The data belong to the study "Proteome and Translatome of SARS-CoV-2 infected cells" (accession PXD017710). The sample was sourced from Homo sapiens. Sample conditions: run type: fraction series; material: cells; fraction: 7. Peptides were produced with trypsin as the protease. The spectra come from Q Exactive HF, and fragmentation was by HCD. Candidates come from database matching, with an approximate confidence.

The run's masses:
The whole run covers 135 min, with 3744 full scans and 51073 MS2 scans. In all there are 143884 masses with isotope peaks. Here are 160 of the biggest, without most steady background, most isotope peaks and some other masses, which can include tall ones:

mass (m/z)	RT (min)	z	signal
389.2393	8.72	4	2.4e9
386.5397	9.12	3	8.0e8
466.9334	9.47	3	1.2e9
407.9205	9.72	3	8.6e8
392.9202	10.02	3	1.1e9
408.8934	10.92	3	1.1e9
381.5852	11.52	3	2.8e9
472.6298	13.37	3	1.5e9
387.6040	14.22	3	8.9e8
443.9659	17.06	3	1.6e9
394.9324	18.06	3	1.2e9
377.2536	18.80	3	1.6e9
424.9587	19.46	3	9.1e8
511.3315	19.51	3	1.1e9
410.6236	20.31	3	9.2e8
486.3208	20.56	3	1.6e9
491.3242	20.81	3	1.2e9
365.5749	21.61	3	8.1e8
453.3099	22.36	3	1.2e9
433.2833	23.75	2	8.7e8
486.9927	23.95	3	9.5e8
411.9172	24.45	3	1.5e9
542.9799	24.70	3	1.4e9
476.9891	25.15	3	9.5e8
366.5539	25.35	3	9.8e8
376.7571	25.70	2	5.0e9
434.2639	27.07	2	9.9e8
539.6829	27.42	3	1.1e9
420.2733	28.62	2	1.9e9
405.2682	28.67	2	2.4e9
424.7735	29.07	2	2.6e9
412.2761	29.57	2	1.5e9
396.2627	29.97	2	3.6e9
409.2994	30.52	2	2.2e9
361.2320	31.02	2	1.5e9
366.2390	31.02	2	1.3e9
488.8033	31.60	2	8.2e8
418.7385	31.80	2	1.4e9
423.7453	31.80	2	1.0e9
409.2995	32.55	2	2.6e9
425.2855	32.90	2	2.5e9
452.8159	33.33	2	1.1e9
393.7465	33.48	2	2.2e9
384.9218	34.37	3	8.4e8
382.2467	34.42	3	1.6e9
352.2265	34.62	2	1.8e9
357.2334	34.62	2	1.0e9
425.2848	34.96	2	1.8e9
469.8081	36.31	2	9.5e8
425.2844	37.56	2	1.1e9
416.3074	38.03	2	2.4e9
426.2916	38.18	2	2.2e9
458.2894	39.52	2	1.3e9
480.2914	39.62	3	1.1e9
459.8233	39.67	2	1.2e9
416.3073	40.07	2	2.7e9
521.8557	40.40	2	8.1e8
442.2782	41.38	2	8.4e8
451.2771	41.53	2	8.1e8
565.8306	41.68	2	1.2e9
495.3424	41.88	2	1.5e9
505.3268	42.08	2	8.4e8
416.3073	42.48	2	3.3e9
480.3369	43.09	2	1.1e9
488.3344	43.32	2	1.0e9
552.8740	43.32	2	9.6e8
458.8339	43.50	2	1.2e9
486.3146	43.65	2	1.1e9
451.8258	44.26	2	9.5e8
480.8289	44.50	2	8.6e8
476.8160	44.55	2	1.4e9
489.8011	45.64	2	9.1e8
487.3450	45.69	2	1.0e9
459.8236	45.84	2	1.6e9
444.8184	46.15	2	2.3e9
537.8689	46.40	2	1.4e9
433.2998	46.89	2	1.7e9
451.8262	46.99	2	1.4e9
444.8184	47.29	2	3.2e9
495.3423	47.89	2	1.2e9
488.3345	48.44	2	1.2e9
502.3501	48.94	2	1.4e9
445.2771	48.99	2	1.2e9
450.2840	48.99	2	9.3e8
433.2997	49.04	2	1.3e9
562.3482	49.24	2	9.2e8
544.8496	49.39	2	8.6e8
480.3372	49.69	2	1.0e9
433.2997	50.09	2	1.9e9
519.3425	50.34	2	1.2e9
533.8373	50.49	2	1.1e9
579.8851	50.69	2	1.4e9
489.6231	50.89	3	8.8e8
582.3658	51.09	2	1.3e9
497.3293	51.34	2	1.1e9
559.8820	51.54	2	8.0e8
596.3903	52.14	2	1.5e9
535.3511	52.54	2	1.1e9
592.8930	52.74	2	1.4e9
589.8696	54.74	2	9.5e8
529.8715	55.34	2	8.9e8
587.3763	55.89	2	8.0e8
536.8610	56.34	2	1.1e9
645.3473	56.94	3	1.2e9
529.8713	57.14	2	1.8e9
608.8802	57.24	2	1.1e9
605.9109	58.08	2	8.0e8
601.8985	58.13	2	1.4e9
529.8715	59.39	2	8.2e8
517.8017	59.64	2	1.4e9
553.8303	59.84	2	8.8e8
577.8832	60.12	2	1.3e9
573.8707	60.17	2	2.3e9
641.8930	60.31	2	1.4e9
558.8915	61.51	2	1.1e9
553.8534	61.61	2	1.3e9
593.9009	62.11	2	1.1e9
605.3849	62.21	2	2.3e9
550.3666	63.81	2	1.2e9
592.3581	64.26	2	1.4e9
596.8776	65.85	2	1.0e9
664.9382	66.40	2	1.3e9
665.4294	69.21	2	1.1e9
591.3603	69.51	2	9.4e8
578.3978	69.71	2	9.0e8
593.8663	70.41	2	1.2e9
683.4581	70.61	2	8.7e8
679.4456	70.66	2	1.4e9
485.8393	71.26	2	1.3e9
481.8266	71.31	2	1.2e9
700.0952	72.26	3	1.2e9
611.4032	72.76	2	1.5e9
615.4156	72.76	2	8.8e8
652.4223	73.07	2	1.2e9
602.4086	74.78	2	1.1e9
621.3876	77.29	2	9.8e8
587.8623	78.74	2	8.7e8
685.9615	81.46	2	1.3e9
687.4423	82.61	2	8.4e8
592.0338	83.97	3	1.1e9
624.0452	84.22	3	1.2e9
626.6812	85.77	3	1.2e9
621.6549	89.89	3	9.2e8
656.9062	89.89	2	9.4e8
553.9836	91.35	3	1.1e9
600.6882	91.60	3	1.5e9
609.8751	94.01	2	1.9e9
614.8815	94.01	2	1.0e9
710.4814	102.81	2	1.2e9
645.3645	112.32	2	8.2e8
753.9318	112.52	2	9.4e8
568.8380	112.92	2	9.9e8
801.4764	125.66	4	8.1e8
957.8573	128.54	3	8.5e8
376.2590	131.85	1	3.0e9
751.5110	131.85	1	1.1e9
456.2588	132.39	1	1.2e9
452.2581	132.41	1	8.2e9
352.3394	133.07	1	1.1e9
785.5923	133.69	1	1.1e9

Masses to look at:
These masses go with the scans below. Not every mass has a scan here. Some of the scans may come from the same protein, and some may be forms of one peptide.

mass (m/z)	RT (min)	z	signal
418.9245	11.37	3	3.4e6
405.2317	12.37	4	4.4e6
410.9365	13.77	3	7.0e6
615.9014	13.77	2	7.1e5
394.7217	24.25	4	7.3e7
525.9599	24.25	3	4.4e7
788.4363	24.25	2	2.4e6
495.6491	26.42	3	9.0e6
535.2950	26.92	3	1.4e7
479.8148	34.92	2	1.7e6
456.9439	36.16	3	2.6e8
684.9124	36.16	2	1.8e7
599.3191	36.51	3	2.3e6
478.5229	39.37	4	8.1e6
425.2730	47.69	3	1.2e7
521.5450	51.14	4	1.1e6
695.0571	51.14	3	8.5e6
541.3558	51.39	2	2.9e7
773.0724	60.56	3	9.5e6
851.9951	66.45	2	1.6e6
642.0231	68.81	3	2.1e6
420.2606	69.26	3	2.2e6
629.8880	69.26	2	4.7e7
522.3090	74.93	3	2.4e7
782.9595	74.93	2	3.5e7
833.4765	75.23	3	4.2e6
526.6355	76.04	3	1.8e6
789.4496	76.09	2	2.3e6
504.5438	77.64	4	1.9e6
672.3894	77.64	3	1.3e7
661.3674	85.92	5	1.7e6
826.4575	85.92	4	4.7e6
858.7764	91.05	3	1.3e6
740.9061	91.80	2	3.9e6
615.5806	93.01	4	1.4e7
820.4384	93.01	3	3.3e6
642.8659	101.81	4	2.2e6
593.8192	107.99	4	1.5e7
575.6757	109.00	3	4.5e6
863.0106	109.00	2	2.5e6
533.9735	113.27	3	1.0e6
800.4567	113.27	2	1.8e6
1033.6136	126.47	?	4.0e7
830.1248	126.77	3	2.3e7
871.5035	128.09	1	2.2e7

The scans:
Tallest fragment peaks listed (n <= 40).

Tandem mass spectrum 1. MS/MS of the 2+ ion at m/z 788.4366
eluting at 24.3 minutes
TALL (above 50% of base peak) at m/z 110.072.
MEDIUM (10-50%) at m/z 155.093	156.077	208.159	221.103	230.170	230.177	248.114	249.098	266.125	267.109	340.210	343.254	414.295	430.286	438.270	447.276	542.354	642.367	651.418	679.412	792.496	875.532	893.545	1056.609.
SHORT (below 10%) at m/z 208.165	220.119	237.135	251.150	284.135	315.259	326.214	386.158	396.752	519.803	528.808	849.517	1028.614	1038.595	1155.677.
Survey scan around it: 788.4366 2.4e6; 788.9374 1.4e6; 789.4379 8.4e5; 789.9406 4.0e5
What it could be:
#1 [+229.1629]-LAQHITYVHQH (confident)
Protein: DNA replication licensing factor MCM7 (MCM7, P33993)
Fragment assignments:
- y1, 156.077
- y2, 284.135
- b1, 343.254
- b2, 414.295
- b3, 542.354
- b4, 679.412
- b5, 792.496
- b5++, 396.752
- b6, 893.545
- b6++, 447.276
- b7, 1056.609
- b7++, 528.808
- b8, 1155.677
- y2-H2O, 266.125
- y2-NH3, 267.109
- b6-H2O, 875.532
- b6-H2O++, 438.270
- b7-H2O, 1038.595
- b7-H2O++, 519.803
- a1, 315.259
- a4, 651.418
- a7, 1028.614
- int VH, 237.135
- int HI, 251.150
- Imm-H, 110.072
- whole tag, 230.170

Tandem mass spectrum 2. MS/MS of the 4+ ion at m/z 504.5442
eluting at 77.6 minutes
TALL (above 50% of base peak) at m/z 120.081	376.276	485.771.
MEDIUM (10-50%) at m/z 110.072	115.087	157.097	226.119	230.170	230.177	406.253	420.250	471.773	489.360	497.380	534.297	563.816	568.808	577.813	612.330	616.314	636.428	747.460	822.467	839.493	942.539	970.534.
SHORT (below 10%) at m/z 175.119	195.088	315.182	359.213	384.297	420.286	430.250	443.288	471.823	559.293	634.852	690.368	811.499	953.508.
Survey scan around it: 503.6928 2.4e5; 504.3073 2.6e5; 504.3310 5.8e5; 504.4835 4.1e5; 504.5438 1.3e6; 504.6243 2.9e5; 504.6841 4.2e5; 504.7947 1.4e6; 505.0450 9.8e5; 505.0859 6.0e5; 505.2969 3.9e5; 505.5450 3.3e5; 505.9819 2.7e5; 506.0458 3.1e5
What it could be:
#1 [+229.1629]-NREPLMPSPQFIK[+229.1629] (confident)
Protein: Mitochondrial import receptor subunit TOM70 (TOMM70, O94826)
Fragment assignments:
- y1, 376.276
- y2, 489.360
- y3, 636.428
- b3++, 315.182
- b5, 839.493
- b5++, 420.250
- b6, 970.534
- b6++, 485.771
- b7++, 534.297
- b8++, 577.813
- b10++, 690.368
- y4-NH3, 747.460
- b3-NH3, 612.330
- b5-NH3, 822.467
- b6-NH3, 953.508
- b8-H2O++, 568.808
- a5, 811.499
- a6, 942.539
- int PQ, 226.119
- Imm-F, 120.081
- whole tag, 230.170

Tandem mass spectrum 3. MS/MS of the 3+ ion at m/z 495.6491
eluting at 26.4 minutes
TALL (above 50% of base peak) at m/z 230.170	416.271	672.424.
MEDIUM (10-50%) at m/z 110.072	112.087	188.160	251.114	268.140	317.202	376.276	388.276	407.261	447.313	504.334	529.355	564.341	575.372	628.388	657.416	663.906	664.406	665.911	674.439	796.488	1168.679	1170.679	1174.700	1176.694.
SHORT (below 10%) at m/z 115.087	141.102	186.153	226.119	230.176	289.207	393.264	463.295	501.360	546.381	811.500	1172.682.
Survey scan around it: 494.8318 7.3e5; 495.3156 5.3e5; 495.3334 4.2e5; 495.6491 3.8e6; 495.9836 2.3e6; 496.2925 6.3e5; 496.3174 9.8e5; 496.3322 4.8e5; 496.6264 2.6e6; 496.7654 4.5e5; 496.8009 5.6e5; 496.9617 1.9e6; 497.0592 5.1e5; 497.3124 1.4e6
What it could be:
#1 [+229.1629]-SVLQRPAGAK[+229.1629] (confident)
Protein: Segment polarity protein dishevelled homolog DVL-2 (DVL2, O14641)
Fragment assignments:
- y1, 376.276
- y2, 447.313
- y3, 504.334
- y4, 575.372
- y5, 672.424
- b1, 317.202
- b2, 416.271
- b3, 529.355
- b4, 657.416
- b5++, 407.261
- y6-NH3, 811.500
- b5-NH3, 796.488
- a1, 289.207
- a2, 388.276
- a3, 501.360
- int PAG, 226.119
- Imm-R-NH3, 112.087
- whole tag, 230.170

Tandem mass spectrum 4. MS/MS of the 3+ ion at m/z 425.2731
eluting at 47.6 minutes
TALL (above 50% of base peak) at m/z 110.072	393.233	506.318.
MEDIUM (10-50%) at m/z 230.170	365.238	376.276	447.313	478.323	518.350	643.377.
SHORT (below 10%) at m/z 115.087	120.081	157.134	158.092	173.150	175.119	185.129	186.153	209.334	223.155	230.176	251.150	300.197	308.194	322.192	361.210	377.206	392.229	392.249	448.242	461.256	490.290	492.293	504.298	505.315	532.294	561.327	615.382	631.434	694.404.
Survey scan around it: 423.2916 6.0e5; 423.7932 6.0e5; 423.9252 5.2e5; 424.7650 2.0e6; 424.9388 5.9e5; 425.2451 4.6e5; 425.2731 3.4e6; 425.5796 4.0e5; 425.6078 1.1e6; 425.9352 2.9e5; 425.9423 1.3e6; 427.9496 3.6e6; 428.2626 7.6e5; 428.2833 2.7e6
What it could be:
#1 [+229.1629]-YLHLAAK[+229.1629] (confident)
Protein: ATP-dependent RNA helicase DHX29 (DHX29, Q7Z478)
Fragment assignments:
- y1, 376.276
- y2, 447.313
- y3, 518.350
- y4, 631.434
- b1, 393.233
- b2, 506.318
- b3, 643.377
- b3++, 322.192
- a1, 365.238
- a2, 478.323
- a3, 615.382
- int LA-CO, 157.134
- int LA, 185.129
- int LH-CO, 223.155
- int LH, 251.150
- Imm-H, 110.072
- whole tag, 230.170

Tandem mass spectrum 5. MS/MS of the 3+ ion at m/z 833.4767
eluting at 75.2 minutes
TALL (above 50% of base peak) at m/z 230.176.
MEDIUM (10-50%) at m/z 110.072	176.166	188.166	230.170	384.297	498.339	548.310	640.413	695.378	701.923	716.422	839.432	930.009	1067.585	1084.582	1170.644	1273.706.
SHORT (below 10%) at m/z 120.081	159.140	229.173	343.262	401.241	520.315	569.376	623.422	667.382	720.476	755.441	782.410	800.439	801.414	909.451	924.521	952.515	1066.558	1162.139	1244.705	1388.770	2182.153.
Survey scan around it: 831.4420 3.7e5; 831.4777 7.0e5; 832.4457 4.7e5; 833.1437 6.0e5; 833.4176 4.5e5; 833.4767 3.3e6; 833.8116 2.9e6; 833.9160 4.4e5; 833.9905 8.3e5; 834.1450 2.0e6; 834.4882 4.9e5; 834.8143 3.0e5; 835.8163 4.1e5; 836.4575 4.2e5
What it could be: no confident match

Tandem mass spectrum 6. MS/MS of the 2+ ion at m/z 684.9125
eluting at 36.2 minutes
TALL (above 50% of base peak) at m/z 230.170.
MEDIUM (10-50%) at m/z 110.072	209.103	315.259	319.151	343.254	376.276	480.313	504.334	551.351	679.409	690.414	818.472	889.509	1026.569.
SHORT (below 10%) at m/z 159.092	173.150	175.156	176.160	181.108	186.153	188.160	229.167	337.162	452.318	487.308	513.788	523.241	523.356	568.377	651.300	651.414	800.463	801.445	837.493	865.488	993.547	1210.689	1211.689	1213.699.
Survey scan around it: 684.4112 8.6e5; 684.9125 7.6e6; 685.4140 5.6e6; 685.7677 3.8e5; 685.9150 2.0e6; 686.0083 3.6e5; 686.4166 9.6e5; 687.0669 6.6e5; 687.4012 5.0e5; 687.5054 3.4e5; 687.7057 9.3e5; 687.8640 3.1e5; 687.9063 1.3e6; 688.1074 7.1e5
What it could be:
#1 [+229.1629]-IHAQWQK[+229.1629] (confident)
Protein: Hydroxymethylglutaryl-CoA synthase, cytoplasmic (HMGCS1, Q01581)
Fragment assignments:
- y1, 376.276
- y2, 504.334
- y3, 690.414
- y4, 818.472
- y5, 889.509
- y6, 1026.569
- y6++, 513.788
- b1, 343.254
- b2, 480.313
- b3, 551.351
- b4, 679.409
- b5, 865.488
- b6, 993.547
- y2-NH3, 487.308
- y4-H2O, 800.463
- y4-NH3, 801.445
- a1, 315.259
- a2, 452.318
- a3, 523.356
- a4, 651.414
- a5, 837.493
- int HA-CO, 181.108
- int HA, 209.103
- int HAQ, 337.162
- int HAQW, 523.241
- Imm-H, 110.072
- Imm-W, 159.092
- whole tag, 230.170

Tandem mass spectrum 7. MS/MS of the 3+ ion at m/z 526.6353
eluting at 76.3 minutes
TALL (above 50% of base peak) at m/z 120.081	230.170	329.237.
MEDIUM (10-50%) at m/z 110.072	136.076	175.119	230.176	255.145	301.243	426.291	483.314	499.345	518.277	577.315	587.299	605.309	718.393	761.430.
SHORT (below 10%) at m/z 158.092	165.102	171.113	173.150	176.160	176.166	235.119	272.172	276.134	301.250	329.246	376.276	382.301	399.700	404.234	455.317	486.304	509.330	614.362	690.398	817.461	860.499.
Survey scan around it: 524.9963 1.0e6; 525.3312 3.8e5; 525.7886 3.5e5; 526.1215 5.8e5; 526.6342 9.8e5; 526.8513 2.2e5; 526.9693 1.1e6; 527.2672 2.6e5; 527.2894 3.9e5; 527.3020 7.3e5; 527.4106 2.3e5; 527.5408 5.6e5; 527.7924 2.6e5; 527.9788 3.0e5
What it could be:
#1 [+229.1629]-SSNSLVFQTLPR (confident)
Protein: Ribonucleases P/MRP protein subunit POP1 (POP1, Q99575)
Fragment assignments:
- y1, 175.119
- y2, 272.172
- y4, 486.304
- y5, 614.362
- y6, 761.430
- y7, 860.499
- b2, 404.234
- b3, 518.277
- b4, 605.309
- b5, 718.393
- b6, 817.461
- y1-NH3, 158.092
- y2-NH3, 255.145
- b4-H2O, 587.299
- a4, 577.315
- a5, 690.398
- Imm-F, 120.081
- whole tag, 230.170

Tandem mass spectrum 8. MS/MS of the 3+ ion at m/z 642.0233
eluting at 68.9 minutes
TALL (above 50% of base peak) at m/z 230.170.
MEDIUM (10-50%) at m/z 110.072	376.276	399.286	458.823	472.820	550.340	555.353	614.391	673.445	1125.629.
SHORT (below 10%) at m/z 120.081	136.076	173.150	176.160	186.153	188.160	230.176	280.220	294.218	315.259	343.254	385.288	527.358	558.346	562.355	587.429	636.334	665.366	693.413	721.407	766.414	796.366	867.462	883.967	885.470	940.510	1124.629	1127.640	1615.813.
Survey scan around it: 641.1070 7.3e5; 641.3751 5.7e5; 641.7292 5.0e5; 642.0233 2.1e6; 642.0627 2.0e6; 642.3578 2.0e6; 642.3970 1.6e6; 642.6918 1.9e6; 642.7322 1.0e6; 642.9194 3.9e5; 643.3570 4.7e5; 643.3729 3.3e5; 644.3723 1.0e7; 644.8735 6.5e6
What it could be:
#1 [+229.1629]-WGYC[+57.0215]LGERPTVK[+229.1629] (probable)
Protein: Ribonucleases P/MRP protein subunit POP1 (POP1, Q99575)
Fragment assignments:
- y1, 376.276
- y4, 673.445
- b3, 636.334
- b4, 796.366
- Imm-Y, 136.076
- whole tag, 230.170

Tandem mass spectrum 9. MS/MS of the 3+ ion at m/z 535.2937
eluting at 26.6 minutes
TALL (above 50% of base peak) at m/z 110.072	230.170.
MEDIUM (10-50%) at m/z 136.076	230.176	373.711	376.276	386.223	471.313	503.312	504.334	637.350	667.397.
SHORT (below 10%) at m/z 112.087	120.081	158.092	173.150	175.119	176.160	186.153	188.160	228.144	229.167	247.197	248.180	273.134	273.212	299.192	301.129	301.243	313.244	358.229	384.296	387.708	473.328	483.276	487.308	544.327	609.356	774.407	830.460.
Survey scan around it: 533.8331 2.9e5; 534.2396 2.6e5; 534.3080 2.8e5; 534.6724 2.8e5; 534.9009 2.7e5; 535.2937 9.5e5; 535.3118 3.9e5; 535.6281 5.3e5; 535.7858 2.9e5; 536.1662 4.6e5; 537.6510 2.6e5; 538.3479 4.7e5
What it could be:
#1 [+229.1629]-S[-18.0106]SPPGHYYQK[+229.1629] (likely)
#2 [+229.1629]-SS[-18.0106]PPGHYYQK[+229.1629] (unlikely)
These differ only in where the modification sits.
Protein: OCIA domain-containing protein 1 (OCIAD1, Q9NX40)
Fragment assignments for the first candidate:
- y1, 376.276
- y2, 504.334
- y3, 667.397
- y4, 830.460
- b1, 299.192
- b2, 386.223
- b3, 483.276
- b5, 637.350
- b6, 774.407
- b6++, 387.708
- y2-NH3, 487.308
- a2, 358.229
- a5, 609.356
- int HY-CO, 273.134
- int HY, 301.129
- Imm-H, 110.072
- Imm-Y, 136.076
- whole tag, 230.170

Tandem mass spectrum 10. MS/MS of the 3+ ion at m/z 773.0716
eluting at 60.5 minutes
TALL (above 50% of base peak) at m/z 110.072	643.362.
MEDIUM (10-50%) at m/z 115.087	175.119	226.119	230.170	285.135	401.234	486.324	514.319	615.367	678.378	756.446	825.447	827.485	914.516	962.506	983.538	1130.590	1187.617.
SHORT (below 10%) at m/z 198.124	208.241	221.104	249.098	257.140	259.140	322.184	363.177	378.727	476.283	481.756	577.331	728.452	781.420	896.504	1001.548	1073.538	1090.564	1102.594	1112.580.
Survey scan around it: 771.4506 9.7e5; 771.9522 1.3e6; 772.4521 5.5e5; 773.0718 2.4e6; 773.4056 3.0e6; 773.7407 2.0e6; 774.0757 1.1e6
What it could be:
#1 [+229.1629]-GNIELASSEPQHFTTTVTR (confident)
Protein: Isoform 3 of LIM and calponin homology domains-containing protein 1 (LIMCH1, Q9UPQ0-3) (or a close relative)
Fragment assignments:
- y1, 175.119
- y4, 476.283
- y5, 577.331
- y6, 678.378
- y7, 825.447
- y8, 962.506
- y8++, 481.756
- y9, 1090.564
- y10, 1187.617
- b2, 401.234
- b3, 514.319
- b4, 643.362
- b5, 756.446
- b6, 827.485
- b7, 914.516
- b8, 1001.548
- b9, 1130.590
- y2-NH3, 259.140
- y9-NH3, 1073.538
- b7-H2O, 896.504
- b8-H2O, 983.538
- b9-H2O, 1112.580
- a3, 486.324
- a4, 615.367
- a5, 728.452
- a9, 1102.594
- int PQ-CO, 198.124
- int PQ, 226.119
- int HF-CO, 257.140
- int HF, 285.135
- int PQH, 363.177
- Imm-H, 110.072
- whole tag, 230.170

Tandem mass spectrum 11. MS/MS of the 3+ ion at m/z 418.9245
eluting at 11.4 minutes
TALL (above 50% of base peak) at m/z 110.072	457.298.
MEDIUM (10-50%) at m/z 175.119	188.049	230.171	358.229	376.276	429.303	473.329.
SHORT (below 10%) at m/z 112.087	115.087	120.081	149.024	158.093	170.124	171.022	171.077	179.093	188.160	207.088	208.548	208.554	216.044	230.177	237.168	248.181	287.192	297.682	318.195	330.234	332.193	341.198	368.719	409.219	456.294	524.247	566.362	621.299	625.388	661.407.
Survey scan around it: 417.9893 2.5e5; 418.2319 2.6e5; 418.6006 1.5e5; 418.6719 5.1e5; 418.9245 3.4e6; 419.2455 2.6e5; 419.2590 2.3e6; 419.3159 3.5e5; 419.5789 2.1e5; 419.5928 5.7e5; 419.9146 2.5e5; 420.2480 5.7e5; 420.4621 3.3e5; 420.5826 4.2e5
What it could be:
#1 [+229.1629]-GAVHSTPK[+229.1629] (confident)
Protein: Cadherin EGF LAG seven-pass G-type receptor 1 (CELSR1, Q9NYQ6)
Fragment assignments:
- y1, 376.276
- y2, 473.329
- y2++, 237.168
- y4, 661.407
- b1, 287.192
- b2, 358.229
- b3, 457.298
- b4++, 297.682
- b5++, 341.198
- b5-H2O++, 332.193
- a2, 330.234
- a3, 429.303
- Imm-H, 110.072
- whole tag, 230.171

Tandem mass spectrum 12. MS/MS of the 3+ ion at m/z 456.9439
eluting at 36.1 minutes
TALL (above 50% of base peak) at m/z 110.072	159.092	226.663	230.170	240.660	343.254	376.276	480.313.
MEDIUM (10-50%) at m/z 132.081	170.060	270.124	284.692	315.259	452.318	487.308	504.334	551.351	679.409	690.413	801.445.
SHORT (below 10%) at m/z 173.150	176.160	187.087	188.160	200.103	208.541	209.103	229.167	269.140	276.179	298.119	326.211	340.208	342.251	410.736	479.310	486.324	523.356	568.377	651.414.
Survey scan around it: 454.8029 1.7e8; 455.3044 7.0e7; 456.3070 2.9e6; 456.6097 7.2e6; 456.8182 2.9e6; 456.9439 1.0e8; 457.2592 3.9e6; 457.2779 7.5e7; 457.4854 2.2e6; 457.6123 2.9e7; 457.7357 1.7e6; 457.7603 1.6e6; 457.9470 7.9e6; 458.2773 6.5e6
The same neutral mass as scan 6, at another charge and at about the same time. The peaks in common include scan 6's b1, b2, b3, b4, y1, y2 and y3.
What it could be:
#1 [+229.1629]-IHAQWQK[+229.1629] (confident)
Protein: Hydroxymethylglutaryl-CoA synthase, cytoplasmic (HMGCS1, Q01581)
Fragment assignments:
- y1, 376.276
- y2, 504.334
- y3, 690.413
- b1, 343.254
- b2, 480.313
- b2++, 240.660
- b3, 551.351
- b3++, 276.179
- b4, 679.409
- b4++, 340.208
- y2-H2O, 486.324
- y2-NH3, 487.308
- y4-NH3, 801.445
- a1, 315.259
- a2, 452.318
- a3, 523.356
- a4, 651.414
- int AQ, 200.103
- int HA, 209.103
- Imm-H, 110.072
- Imm-W, 159.092
- whole tag, 230.170

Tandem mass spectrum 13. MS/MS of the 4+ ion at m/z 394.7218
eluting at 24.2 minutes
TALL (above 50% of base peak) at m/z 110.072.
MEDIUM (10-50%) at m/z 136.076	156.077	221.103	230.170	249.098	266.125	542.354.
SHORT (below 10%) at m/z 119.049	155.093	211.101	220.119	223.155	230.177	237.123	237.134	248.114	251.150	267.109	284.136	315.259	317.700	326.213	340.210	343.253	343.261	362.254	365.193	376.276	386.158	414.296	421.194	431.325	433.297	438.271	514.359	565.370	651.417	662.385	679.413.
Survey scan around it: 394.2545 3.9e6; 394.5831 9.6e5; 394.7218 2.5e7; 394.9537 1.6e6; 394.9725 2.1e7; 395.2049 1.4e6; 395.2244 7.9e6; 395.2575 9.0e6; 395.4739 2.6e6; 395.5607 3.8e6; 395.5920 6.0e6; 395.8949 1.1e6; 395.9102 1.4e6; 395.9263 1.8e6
The same neutral mass as scan 1, in a different charge state and at about the same time. Shared peaks include scan 1's b1, b2, b3, b4, y1 and y2.
What it could be:
#1 [+229.1629]-LAQHITYVHQH (confident)
Protein: DNA replication licensing factor MCM7 (MCM7, P33993)
Fragment assignments:
- y1, 156.077
- y2, 284.136
- y3, 421.194
- y3++, 211.101
- b1, 343.253
- b2, 414.296
- b3, 542.354
- b4, 679.413
- b4++, 340.210
- y2-H2O, 266.125
- y2-NH3, 267.109
- b4-NH3, 662.385
- b6-H2O++, 438.271
- a1, 315.259
- a3, 514.359
- a4, 651.417
- int HI-CO, 223.155
- int VH, 237.134
- int HI, 251.150
- int VHQ, 365.193
- Imm-H, 110.072
- Imm-Y, 136.076
- whole tag, 230.170

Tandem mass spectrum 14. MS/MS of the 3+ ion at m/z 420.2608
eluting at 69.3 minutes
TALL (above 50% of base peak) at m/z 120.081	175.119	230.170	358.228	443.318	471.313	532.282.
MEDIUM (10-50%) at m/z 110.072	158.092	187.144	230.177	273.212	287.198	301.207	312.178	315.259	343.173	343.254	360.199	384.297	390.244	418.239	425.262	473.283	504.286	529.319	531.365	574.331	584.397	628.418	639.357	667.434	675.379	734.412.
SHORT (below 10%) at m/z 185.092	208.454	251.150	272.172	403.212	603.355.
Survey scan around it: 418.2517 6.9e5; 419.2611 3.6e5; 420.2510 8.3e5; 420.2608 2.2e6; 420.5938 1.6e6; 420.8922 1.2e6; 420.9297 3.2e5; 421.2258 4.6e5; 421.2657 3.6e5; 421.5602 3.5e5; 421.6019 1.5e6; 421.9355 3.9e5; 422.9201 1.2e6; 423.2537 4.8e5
What it could be:
#1 [+229.1629]-AGILTTLNAR (confident)
Protein: DNA replication licensing factor MCM7 (MCM7, P33993)
Fragment assignments:
- y1, 175.119
- y3, 360.199
- y4, 473.283
- y5, 574.331
- y6, 675.379
- b1, 301.207
- b2, 358.228
- b3, 471.313
- b4, 584.397
- y1-NH3, 158.092
- y3-NH3, 343.173
- b5-H2O, 667.434
- a1, 273.212
- a3, 443.318
- whole tag, 230.170

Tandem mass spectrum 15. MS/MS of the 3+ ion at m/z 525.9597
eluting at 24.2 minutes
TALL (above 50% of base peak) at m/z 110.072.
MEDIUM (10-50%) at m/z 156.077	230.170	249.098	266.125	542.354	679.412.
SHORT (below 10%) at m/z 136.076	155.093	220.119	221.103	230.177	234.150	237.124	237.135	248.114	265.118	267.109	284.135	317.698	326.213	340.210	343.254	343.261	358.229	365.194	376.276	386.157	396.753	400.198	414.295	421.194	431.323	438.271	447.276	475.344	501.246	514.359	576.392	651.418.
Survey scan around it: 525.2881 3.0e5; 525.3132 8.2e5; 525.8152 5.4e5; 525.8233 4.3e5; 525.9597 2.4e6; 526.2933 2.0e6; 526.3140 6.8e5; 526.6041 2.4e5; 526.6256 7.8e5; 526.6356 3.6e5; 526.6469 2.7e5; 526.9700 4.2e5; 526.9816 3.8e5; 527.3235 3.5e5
The same neutral mass as scan 13, in a different charge state and at about the same time. Shared peaks include scan 13's b1, b2, b3, b4, b4++, y1, y2 and y3.
What it could be:
#1 [+229.1629]-LAQHITYVHQH (confident)
Protein: DNA replication licensing factor MCM7 (MCM7, P33993)
Fragment assignments:
- y1, 156.077
- y2, 284.135
- y3, 421.194
- b1, 343.254
- b2, 414.295
- b3, 542.354
- b4, 679.412
- b4++, 340.210
- b5++, 396.753
- b6++, 447.276
- y2-H2O, 266.125
- y2-NH3, 267.109
- b6-H2O++, 438.271
- a3, 514.359
- a4, 651.418
- int TY-CO, 237.124
- int VH, 237.135
- int TY, 265.118
- int VHQ, 365.194
- int YVH, 400.198
- int TYVH, 501.246
- Imm-H, 110.072
- Imm-Y, 136.076
- whole tag, 230.170

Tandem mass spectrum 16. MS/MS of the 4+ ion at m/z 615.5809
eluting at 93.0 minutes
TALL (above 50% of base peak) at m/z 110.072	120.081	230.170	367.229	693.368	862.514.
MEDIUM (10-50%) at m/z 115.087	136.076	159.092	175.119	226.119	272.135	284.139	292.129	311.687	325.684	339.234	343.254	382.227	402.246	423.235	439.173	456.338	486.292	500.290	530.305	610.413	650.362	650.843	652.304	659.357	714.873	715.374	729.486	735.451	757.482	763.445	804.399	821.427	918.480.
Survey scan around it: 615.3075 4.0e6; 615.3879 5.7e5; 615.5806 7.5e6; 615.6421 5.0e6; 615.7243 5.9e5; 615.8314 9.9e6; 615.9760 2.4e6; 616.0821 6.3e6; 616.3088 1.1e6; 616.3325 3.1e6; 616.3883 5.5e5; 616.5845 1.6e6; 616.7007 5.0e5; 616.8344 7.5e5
What it could be:
#1 [+229.1629]-HPWIVHWDQLPQYQLNR (confident)
Protein: Ribosomal protein S6 kinase alpha-3 (RPS6KA3, P51812)
Fragment assignments:
- y1, 175.119
- y3, 402.246
- y4, 530.305
- y5, 693.368
- y6, 821.427
- y7, 918.480
- b1, 367.229
- b3, 650.362
- b3++, 325.684
- b4, 763.445
- b4++, 382.227
- b5, 862.514
- b6++, 500.290
- b8++, 650.843
- b9++, 714.873
- y2-NH3, 272.135
- y6-NH3, 804.399
- a1, 339.234
- a4, 735.451
- int PQ, 226.119
- int PW, 284.139
- int QY, 292.129
- int HWD, 439.173
- Imm-H, 110.072
- Imm-Y, 136.076
- Imm-W, 159.092
- whole tag, 230.170
- b9++ M+1, 715.374
Likely also present: [+229.1629]-IIPGFM[+15.9949]C[+57.0215]QGGDFTR [z=3] - y3 423.235, b2 456.338, b4 610.413, y6 652.304, b5 757.482

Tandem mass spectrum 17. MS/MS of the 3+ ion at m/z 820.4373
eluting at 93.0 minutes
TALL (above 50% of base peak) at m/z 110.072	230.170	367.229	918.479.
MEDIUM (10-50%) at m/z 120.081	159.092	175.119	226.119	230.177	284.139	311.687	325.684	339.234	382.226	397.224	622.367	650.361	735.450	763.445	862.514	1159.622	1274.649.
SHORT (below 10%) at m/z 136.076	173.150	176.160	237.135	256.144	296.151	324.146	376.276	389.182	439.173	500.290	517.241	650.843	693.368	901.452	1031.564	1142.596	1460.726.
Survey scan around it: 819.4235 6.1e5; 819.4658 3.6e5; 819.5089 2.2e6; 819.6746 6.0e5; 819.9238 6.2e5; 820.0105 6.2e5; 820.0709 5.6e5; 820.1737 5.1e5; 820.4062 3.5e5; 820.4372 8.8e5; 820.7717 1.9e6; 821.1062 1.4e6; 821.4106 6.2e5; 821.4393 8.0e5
Same neutral mass as scan 16, at another charge and at about the same time. The peaks in common include scan 16's b4, b4++, b5, b6++, b8++, y1, y5 and y7.
What it could be:
#1 [+229.1629]-HPWIVHWDQLPQYQLNR (confident)
Protein: Ribosomal protein S6 kinase alpha-3 (RPS6KA3, P51812)
Fragment assignments:
- y1, 175.119
- y5, 693.368
- y7, 918.479
- y8, 1031.564
- y9, 1159.622
- y10, 1274.649
- y11, 1460.726
- b1, 367.229
- b3, 650.361
- b3++, 325.684
- b4, 763.445
- b4++, 382.226
- b5, 862.514
- b6++, 500.290
- b8++, 650.843
- y7-NH3, 901.452
- y9-NH3, 1142.596
- a1, 339.234
- a3, 622.367
- a4, 735.450
- int PQ, 226.119
- int VH, 237.135
- int PW-CO, 256.144
- int PW, 284.139
- int HW-CO, 296.151
- int HW, 324.146
- int PQY, 389.182
- int PWI, 397.224
- int HWD, 439.173
- int PQYQ, 517.241
- Imm-H, 110.072
- Imm-Y, 136.076
- Imm-W, 159.092
- whole tag, 230.170

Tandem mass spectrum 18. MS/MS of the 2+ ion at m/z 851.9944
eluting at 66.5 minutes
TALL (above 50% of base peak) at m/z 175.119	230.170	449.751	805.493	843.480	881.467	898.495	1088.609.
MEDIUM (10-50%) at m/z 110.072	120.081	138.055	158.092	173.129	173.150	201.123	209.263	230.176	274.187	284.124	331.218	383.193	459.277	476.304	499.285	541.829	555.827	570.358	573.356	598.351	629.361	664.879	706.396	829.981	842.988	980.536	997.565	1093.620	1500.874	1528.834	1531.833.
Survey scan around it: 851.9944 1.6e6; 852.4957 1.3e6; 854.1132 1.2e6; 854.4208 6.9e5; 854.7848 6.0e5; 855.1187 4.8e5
What it could be:
#1 [+229.1629]-TQRPADVIFATVR (confident)
Protein: DNA replication licensing factor MCM7 (MCM7, P33993)
Fragment assignments:
- y1, 175.119
- y2, 274.187
- y7, 805.493
- y10, 1088.609
- b1, 331.218
- b2, 459.277
- b6, 898.495
- b6++, 449.751
- b7, 997.565
- b7++, 499.285
- b8++, 555.827
- b9++, 629.361
- b10++, 664.879
- y1-NH3, 158.092
- b3-NH3, 598.351
- b6-NH3, 881.467
- b7-NH3, 980.536
- b8-NH3, 1093.620
- b11-H2O++, 706.396
- p-H2O++, 842.988
- p-NH3++, 843.480
- int TV-CO, 173.129
- int TV, 201.123
- int PAD, 284.124
- int PADV, 383.193
- Imm-F, 120.081
- whole tag, 230.170

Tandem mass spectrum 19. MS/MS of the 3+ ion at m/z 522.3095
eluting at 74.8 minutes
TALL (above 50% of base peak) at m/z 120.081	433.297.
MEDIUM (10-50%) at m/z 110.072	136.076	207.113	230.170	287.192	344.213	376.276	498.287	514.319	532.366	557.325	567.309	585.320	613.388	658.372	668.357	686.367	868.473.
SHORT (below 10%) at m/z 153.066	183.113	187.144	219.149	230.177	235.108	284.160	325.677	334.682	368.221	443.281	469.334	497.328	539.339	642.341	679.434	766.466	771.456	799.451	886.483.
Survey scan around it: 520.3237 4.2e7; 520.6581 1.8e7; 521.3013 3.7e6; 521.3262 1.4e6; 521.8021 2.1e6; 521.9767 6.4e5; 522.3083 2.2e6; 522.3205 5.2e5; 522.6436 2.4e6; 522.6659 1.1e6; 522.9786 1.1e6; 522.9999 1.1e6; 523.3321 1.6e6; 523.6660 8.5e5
What it could be:
#1 [+229.1629]-GGPGSTLSFVGK[+229.1629] (confident)
Protein: Telomerase RNA component interacting RNase (TRIR, Q9BQ61)
Fragment assignments:
- y1, 376.276
- y2, 433.297
- y3, 532.366
- y4, 679.434
- y5, 766.466
- b1, 287.192
- b2, 344.213
- b4, 498.287
- b5, 585.320
- b6, 686.367
- b7, 799.451
- b8, 886.483
- b5-H2O, 567.309
- b6-H2O, 668.357
- b8-H2O, 868.473
- a5, 557.325
- a6, 658.372
- a7, 771.456
- int SF-CO, 207.113
- int SF, 235.108
- Imm-F, 120.081
- whole tag, 230.170

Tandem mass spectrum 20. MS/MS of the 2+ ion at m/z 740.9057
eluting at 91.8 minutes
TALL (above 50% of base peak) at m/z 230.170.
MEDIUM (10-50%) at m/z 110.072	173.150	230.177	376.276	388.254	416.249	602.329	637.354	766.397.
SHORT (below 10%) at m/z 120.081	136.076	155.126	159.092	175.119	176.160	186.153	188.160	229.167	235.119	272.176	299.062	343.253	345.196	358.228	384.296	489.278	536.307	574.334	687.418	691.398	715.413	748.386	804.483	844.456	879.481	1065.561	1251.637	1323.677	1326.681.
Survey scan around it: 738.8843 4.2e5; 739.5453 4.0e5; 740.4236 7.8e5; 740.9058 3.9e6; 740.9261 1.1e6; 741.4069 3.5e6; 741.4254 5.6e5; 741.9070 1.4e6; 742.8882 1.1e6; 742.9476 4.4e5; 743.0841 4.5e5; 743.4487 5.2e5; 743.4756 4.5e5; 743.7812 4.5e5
What it could be:
#1 [+229.1629]-WWIETC[+57.0215]K[+229.1629] (confident)
Protein: Ribonucleases P/MRP protein subunit POP1 (POP1, Q99575)
Fragment assignments:
- y1, 376.276
- y2, 536.307
- y3, 637.354
- y4, 766.397
- y5, 879.481
- y6, 1065.561
- b1, 416.249
- b2, 602.329
- b3, 715.413
- b4, 844.456
- y4-H2O, 748.386
- a1, 388.254
- a2, 574.334
- a3, 687.418
- Imm-W, 159.092
- whole tag, 230.170

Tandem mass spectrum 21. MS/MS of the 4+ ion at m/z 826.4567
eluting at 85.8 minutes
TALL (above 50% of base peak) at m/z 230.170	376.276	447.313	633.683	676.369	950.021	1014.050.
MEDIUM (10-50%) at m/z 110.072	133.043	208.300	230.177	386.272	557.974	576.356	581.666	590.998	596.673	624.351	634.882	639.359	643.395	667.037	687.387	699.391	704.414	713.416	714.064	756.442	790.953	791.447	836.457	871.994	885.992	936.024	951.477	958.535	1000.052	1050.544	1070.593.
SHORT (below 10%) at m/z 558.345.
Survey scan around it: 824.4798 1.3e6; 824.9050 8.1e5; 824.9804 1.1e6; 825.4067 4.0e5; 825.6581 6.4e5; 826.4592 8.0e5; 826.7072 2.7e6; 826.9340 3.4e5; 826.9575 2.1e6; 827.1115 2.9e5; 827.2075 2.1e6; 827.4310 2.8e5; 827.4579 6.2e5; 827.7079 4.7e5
What it could be:
#1 [+229.1629]-RPAC[+57.0215]TLK[+229.1629]PEC[+57.0215]VQQLLVC[+57.0215]SQEAK[+229.1629] (confident)
Protein: Cytidine deaminase (CDA, P32320)
Fragment assignments:
- y1, 376.276
- y2, 447.313
- y3, 576.356
- y4, 704.414
- y5, 791.447
- y6, 951.477
- y7, 1050.544
- b1, 386.272
- b7++, 643.395
- b9++, 756.442
- b10++, 836.457
- b10+++, 557.974
- b11++, 885.992
- b11+++, 590.998
- b12++, 950.021
- b12+++, 633.683
- b13++, 1014.050
- b13+++, 676.369
- b14++, 1070.593
- b14+++, 714.064
- y3-H2O, 558.345
- y4-NH3, 687.387
- b7-NH3++, 634.882
- Imm-C(cam), 133.043
- whole tag, 230.170

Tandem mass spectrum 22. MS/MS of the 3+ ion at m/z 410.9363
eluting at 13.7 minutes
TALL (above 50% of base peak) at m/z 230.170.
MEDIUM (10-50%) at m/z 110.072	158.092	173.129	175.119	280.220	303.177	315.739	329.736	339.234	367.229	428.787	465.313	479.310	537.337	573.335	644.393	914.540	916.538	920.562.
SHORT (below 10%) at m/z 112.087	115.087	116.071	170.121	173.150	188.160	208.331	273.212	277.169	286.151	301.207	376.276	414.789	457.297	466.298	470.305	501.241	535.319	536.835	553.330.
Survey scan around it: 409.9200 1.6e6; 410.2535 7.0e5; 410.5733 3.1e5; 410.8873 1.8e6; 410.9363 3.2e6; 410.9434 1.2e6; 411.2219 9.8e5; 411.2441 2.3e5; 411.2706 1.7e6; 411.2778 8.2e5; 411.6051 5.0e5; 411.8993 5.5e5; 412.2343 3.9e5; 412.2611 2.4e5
What it could be:
#1 [+229.1629]-AK[+229.1629]PTTVR (confident)
Protein: Integrator complex subunit 1 (INTS1, Q8N201)
Fragment assignments:
- y1, 175.119
- y5, 573.335
- b1, 301.207
- b2++, 329.736
- b4++, 428.787
- b5++, 479.310
- y1-NH3, 158.092
- b5-H2O++, 470.305
- a1, 273.212
- Imm-R-NH3, 112.087
- whole tag, 230.170

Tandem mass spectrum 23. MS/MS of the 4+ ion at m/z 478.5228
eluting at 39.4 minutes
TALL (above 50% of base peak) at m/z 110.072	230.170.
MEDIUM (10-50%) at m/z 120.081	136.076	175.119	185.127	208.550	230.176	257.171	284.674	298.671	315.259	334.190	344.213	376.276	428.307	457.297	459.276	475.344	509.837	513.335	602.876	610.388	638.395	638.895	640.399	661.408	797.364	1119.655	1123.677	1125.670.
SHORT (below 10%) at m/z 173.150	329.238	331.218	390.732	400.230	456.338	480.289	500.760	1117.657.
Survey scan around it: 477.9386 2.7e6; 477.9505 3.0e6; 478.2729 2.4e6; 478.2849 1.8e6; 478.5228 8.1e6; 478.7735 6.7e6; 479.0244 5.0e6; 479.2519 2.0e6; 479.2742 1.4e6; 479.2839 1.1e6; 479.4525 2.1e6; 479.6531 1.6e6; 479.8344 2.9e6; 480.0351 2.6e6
What it could be:
#1 [+229.1629]-TQHAILYMNPHK[+229.1629] (confident)
Protein: ATP-dependent RNA helicase DHX29 (DHX29, Q7Z478)
Fragment assignments:
- y1, 376.276
- y2, 513.335
- y2++, 257.171
- y3, 610.388
- b1, 331.218
- b2, 459.276
- b3++, 298.671
- b4++, 334.190
- b5++, 390.732
- Imm-H, 110.072
- Imm-Y, 136.076
- whole tag, 230.170

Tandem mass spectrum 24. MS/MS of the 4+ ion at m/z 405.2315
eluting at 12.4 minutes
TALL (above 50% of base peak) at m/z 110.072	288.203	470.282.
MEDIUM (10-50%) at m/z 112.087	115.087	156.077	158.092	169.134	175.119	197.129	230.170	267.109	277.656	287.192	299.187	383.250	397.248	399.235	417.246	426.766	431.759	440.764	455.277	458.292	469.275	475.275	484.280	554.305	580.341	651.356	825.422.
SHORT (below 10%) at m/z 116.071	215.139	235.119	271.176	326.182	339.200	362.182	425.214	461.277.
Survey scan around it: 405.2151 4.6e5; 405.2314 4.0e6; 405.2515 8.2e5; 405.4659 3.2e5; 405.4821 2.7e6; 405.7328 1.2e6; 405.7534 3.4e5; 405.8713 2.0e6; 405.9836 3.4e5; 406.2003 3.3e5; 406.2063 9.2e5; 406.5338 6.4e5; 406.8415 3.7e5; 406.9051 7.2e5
What it could be:
#1 [+229.1629]-GPGRPVSSPHELR (confident)
Protein: Protein SPT2 homolog (SPTY2D1, Q68D10)
Fragment assignments:
- y1, 175.119
- y2, 288.203
- y3, 417.246
- y4, 554.305
- y4++, 277.656
- y5, 651.356
- y5++, 326.182
- y7, 825.422
- b1, 287.192
- b4++, 299.187
- b6++, 397.248
- b7++, 440.764
- b8++, 484.280
- y1-NH3, 158.092
- y2-NH3, 271.176
- y3-H2O, 399.235
- b4-NH3, 580.341
- b5-NH3++, 339.200
- b7-H2O++, 431.759
- b8-H2O++, 475.275
- int PV-CO, 169.134
- int PV, 197.129
- int PH, 235.119
- int HE, 267.109
- Imm-H, 110.072
- Imm-R-NH3, 112.087
- whole tag, 230.170

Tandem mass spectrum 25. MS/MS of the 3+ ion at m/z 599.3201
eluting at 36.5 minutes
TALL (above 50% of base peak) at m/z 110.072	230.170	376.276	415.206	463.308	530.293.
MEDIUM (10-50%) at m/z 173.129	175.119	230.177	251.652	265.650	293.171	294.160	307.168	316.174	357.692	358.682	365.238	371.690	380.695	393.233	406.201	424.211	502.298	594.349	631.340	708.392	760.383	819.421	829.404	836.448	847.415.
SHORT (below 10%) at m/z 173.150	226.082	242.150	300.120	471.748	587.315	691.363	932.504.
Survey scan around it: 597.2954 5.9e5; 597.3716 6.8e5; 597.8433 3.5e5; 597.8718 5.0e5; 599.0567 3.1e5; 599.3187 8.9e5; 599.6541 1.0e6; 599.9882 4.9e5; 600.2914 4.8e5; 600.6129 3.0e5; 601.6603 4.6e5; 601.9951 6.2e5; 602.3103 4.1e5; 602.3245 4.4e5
What it could be:
#1 [+229.1629]-YHTESLQNMSK[+229.1629] (confident)
Protein: Protein HEXIM1 (HEXIM1, O94992)
Fragment assignments:
- y1, 376.276
- y2, 463.308
- y3, 594.349
- y4, 708.392
- y5, 836.448
- b1, 393.233
- b2, 530.293
- b2++, 265.650
- b3, 631.340
- b3++, 316.174
- b4, 760.383
- b4++, 380.695
- b5, 847.415
- b5++, 424.211
- y4-NH3, 691.363
- y5-NH3, 819.421
- y6-NH3, 932.504
- b3-H2O++, 307.168
- b4-H2O++, 371.690
- b5-H2O, 829.404
- b5-H2O++, 415.206
- b6-H2O++, 471.748
- a1, 365.238
- a2, 502.298
- int LQ, 242.150
- Imm-H, 110.072
- whole tag, 230.170

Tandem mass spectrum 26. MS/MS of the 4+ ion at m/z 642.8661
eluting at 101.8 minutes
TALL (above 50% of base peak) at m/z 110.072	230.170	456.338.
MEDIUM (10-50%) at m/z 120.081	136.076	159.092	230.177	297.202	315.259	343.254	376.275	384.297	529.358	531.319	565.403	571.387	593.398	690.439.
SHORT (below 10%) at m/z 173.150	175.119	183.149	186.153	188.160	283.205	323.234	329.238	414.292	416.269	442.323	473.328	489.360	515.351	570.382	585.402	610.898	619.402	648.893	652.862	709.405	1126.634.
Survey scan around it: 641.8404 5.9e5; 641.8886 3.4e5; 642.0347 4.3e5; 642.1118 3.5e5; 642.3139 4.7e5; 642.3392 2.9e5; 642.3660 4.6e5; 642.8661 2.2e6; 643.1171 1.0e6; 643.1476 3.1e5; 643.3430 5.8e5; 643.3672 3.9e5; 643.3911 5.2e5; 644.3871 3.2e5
What it could be:
#1 [+229.1629]-LLHITDNNLQDWTEIRK[+229.1629] at M+1 (confident)
Protein: Tubulin-specific chaperone cofactor E-like protein (TBCEL, Q5QJ74)
Fragment assignments:
- y1, 376.275
- y3++, 323.234
- y6++, 531.319
- y8++, 652.862
- y9++, 709.405
- b1, 343.254
- b2, 456.338
- b3, 593.398
- b3++, 297.202
- y2-NH3, 515.351
- a1, 315.259
- a3, 565.403
- Imm-H, 110.072
- Imm-W, 159.092
- whole tag, 230.170

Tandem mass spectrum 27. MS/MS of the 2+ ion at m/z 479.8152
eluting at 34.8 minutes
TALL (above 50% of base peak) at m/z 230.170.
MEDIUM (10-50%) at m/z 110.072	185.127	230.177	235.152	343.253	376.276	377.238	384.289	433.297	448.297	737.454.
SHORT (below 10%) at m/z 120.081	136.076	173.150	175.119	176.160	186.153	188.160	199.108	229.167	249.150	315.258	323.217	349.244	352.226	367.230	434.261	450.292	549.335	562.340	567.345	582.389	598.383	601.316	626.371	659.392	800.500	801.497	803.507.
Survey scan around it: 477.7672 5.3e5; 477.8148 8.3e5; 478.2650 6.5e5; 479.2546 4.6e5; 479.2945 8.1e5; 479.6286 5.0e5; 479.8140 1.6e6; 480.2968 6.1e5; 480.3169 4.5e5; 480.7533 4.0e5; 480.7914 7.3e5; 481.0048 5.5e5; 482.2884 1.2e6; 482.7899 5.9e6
What it could be: no peptide assigned

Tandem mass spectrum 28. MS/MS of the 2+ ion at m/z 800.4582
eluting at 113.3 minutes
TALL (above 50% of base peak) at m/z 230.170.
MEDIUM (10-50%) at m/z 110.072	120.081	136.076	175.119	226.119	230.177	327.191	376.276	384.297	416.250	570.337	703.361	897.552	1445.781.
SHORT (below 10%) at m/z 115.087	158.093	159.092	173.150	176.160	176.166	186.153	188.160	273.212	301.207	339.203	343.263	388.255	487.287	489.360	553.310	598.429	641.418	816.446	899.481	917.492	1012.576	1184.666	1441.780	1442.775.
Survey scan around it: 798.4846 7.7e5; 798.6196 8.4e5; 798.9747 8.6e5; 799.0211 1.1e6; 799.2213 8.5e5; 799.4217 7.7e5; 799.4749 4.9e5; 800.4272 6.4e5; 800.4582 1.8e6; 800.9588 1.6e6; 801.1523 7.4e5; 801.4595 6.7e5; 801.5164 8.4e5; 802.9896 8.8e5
What it could be:
#1 [+229.1629]-WATDLTLPQLGR (confident)
Protein: Dedicator of cytokinesis protein 6 (DOCK6, Q96HP0)
Fragment assignments:
- y1, 175.119
- y5, 570.337
- y8, 897.552
- y9, 1012.576
- y11, 1184.666
- b1, 416.250
- b2, 487.287
- b4, 703.361
- b5, 816.446
- b6, 917.492
- y1-NH3, 158.093
- y5-NH3, 553.310
- b6-H2O, 899.481
- a1, 388.255
- int LPQ, 339.203
- Imm-W, 159.092
- whole tag, 230.170

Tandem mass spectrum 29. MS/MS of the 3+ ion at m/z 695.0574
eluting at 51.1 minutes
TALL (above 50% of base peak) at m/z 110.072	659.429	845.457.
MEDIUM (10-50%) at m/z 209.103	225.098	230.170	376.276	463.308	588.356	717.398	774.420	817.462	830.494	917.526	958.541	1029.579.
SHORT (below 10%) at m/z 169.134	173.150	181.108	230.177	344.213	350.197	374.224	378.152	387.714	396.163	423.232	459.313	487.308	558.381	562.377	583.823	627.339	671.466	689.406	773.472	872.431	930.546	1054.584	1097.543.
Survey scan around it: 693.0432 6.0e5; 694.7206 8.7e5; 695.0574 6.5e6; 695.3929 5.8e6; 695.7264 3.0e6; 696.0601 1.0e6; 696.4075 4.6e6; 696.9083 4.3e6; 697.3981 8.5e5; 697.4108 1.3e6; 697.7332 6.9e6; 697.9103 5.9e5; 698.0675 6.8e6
What it could be:
#1 [+229.1629]-GSLTEGALAHSGNPVSK[+229.1629] (confident)
Protein: Isoform 3 of LIM and calponin homology domains-containing protein 1 (LIMCH1, Q9UPQ0-3) (or a close relative)
Fragment assignments:
- y1, 376.276
- y2, 463.308
- y3, 562.377
- y4, 659.429
- y5, 773.472
- y6, 830.494
- y7, 917.526
- y8, 1054.584
- b2, 374.224
- b3, 487.308
- b4, 588.356
- b5, 717.398
- b6, 774.420
- b7, 845.457
- b8, 958.541
- b9, 1029.579
- b10++, 583.823
- b11++, 627.339
- a3, 459.313
- a5, 689.406
- a7, 817.462
- a8, 930.546
- int AH-CO, 181.108
- int AH, 209.103
- int HS, 225.098
- int HSGN, 396.163
- Imm-H, 110.072
- whole tag, 230.170

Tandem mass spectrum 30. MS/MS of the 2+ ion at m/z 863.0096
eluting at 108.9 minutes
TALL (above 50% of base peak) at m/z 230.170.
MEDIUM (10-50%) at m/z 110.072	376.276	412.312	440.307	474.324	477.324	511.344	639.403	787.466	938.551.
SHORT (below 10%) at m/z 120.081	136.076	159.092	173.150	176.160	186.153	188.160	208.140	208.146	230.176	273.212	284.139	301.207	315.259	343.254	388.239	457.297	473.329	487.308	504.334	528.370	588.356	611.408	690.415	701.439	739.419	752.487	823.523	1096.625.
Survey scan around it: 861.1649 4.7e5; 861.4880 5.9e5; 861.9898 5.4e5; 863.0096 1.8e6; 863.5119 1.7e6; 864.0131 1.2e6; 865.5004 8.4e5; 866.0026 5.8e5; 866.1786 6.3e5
What it could be:
#1 [+229.1629]-PLAQLADPWQK[+229.1629] (confident)
Protein: Ribosomal protein S6 kinase alpha-3 (RPS6KA3, P51812)
Fragment assignments:
- y1, 376.276
- y2, 504.334
- y3, 690.415
- y4, 787.466
- b2, 440.307
- b3, 511.344
- b4, 639.403
- b5, 752.487
- b6, 823.523
- b7, 938.551
- y2-NH3, 487.308
- a2, 412.312
- a4, 611.408
- int PW, 284.139
- Imm-W, 159.092
- whole tag, 230.170

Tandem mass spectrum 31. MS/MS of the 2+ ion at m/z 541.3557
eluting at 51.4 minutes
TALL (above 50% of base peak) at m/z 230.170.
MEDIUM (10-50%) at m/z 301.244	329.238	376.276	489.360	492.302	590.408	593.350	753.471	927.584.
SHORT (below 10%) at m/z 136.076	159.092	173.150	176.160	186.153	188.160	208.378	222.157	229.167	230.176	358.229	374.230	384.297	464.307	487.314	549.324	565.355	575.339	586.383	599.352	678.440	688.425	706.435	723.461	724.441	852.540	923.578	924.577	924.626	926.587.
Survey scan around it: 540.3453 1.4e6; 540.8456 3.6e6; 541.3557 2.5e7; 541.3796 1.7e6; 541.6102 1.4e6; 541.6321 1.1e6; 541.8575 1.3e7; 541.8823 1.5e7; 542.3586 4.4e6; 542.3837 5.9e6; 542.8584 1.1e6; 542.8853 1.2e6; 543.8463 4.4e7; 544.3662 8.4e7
What it could be: no peptide assigned

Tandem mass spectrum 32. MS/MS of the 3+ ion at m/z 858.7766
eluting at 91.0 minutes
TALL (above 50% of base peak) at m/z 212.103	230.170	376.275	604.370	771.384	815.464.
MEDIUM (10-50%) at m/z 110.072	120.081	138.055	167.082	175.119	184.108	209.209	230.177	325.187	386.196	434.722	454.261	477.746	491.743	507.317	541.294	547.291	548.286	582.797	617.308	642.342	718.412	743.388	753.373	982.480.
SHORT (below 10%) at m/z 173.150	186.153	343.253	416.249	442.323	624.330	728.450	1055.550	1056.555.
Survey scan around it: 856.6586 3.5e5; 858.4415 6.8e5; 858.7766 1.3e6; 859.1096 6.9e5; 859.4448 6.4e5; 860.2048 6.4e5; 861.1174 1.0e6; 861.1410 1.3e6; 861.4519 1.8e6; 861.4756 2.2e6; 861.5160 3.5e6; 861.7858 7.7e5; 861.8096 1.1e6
What it could be:
#1 [+229.1629]-SHSTEPNLSSFLNDPNPMK[+229.1629] at M+1 (confident)
Protein: Isoform 3 of LIM and calponin homology domains-containing protein 1 (LIMCH1, Q9UPQ0-3) (or a close relative)
Fragment assignments:
- y1, 376.275
- y2, 507.317
- y3, 604.370
- y4, 718.412
- y5, 815.464
- b2, 454.261
- b3, 541.294
- b4, 642.342
- b5, 771.384
- b5++, 386.196
- b6++, 434.722
- b7, 982.480
- b7++, 491.743
- b8++, 548.286
- b4-H2O, 624.330
- b5-H2O, 753.373
- b9-H2O++, 582.797
- a5, 743.388
- int PN-CO, 184.108
- int PN, 212.103
- int PNL, 325.187
- Imm-H, 110.072
- Imm-F, 120.081
- whole tag, 230.170

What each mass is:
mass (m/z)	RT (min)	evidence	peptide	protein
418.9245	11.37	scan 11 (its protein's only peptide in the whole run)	[+229.1629]-GAVHSTPK[+229.1629]	CELSR1 (rests on one peptide)
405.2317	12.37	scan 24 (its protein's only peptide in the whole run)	[+229.1629]-GPGRPVSSPHELR	SPTY2D1 (rests on one peptide)
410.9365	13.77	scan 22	[+229.1629]-AK[+229.1629]PTTVR	INTS1
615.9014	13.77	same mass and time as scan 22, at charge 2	[+229.1629]-AK[+229.1629]PTTVR	INTS1
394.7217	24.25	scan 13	[+229.1629]-LAQHITYVHQH	MCM7
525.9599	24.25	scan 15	[+229.1629]-LAQHITYVHQH	MCM7
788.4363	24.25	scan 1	[+229.1629]-LAQHITYVHQH	MCM7
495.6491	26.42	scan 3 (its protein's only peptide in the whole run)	[+229.1629]-SVLQRPAGAK[+229.1629]	DVL2 (rests on one peptide)
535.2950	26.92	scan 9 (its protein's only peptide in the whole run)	[+229.1629]-S[-18.0106]SPPGHYYQK[+229.1629] (site uncertain)	OCIAD1 (rests on one peptide)
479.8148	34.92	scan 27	no label	-
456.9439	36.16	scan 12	[+229.1629]-IHAQWQK[+229.1629]	HMGCS1
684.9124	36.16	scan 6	[+229.1629]-IHAQWQK[+229.1629]	HMGCS1
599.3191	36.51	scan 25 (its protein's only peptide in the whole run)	[+229.1629]-YHTESLQNMSK[+229.1629]	HEXIM1 (rests on one peptide)
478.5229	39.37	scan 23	[+229.1629]-TQHAILYMNPHK[+229.1629]	DHX29
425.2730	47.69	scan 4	[+229.1629]-YLHLAAK[+229.1629]	DHX29
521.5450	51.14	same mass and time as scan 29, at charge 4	[+229.1629]-GSLTEGALAHSGNPVSK[+229.1629]	LIMCH1 (or a close relative)
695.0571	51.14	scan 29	[+229.1629]-GSLTEGALAHSGNPVSK[+229.1629]	LIMCH1 (or a close relative)
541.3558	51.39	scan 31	no label	-
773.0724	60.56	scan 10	[+229.1629]-GNIELASSEPQHFTTTVTR	LIMCH1 (or a close relative)
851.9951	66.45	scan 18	[+229.1629]-TQRPADVIFATVR	MCM7
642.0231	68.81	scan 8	[+229.1629]-WGYC[+57.0215]LGERPTVK[+229.1629]	POP1
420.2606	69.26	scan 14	[+229.1629]-AGILTTLNAR	MCM7
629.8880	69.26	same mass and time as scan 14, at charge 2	[+229.1629]-AGILTTLNAR	MCM7
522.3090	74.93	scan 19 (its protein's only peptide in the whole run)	[+229.1629]-GGPGSTLSFVGK[+229.1629]	TRIR (rests on one peptide)
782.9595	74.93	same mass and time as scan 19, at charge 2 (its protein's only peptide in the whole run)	[+229.1629]-GGPGSTLSFVGK[+229.1629]	TRIR (rests on one peptide)
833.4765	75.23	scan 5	no label	-
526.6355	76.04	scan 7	[+229.1629]-SSNSLVFQTLPR	POP1
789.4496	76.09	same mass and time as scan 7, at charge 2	[+229.1629]-SSNSLVFQTLPR	POP1
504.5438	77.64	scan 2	[+229.1629]-NREPLMPSPQFIK[+229.1629]	TOMM70
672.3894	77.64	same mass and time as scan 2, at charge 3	[+229.1629]-NREPLMPSPQFIK[+229.1629]	TOMM70
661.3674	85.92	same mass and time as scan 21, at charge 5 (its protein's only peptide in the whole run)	[+229.1629]-RPAC[+57.0215]TLK[+229.1629]PEC[+57.0215]VQQLLVC[+57.0215]SQEAK[+229.1629]	CDA (rests on one peptide)
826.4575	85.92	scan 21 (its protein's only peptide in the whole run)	[+229.1629]-RPAC[+57.0215]TLK[+229.1629]PEC[+57.0215]VQQLLVC[+57.0215]SQEAK[+229.1629]	CDA (rests on one peptide)
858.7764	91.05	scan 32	[+229.1629]-SHSTEPNLSSFLNDPNPMK[+229.1629] at M+1	LIMCH1 (or a close relative)
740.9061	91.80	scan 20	[+229.1629]-WWIETC[+57.0215]K[+229.1629]	POP1
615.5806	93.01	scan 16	[+229.1629]-HPWIVHWDQLPQYQLNR	RPS6KA3
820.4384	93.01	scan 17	[+229.1629]-HPWIVHWDQLPQYQLNR	RPS6KA3
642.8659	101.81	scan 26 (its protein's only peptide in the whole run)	[+229.1629]-LLHITDNNLQDWTEIRK[+229.1629] at M+1	TBCEL (rests on one peptide)
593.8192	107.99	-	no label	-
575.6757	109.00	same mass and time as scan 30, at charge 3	[+229.1629]-PLAQLADPWQK[+229.1629]	RPS6KA3
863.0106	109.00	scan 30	[+229.1629]-PLAQLADPWQK[+229.1629]	RPS6KA3
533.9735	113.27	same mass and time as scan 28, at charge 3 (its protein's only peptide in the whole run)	[+229.1629]-WATDLTLPQLGR	DOCK6 (rests on one peptide)
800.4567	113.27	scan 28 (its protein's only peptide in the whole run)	[+229.1629]-WATDLTLPQLGR	DOCK6 (rests on one peptide)
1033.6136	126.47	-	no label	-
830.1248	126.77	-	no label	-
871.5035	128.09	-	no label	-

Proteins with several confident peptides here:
- Scans 1, 13, 14, 15 and 18: 3 peptides of DNA replication licensing factor MCM7 (MCM7, P33993). These scans cover residues 472-481, 533-543 and 654-666 of its 719 residues.
- Scans 4 and 23: 2 peptides of ATP-dependent RNA helicase DHX29 (DHX29, Q7Z478). These scans cover residues 264-270 and 833-844 of its 1369 residues.
- Scans 7, 8 and 20: 3 peptides of Ribonucleases P/MRP protein subunit POP1 (POP1, Q99575). These scans cover residues 126-137, 218-229 and 466-472 of its 1024 residues.
- Scans 10, 29 and 32: 3 peptides of Isoform 3 of LIM and calponin homology domains-containing protein 1 (LIMCH1, Q9UPQ0-3). These scans cover residues 854-872, 1035-1053 and 1281-1297 of its 1467 residues. Each could also come from a close relative.
- Scans 16, 17 and 30: 2 peptides of Ribosomal protein S6 kinase alpha-3 (RPS6KA3, P51812). These scans cover residues 2-12 and 676-692 of its 740 residues.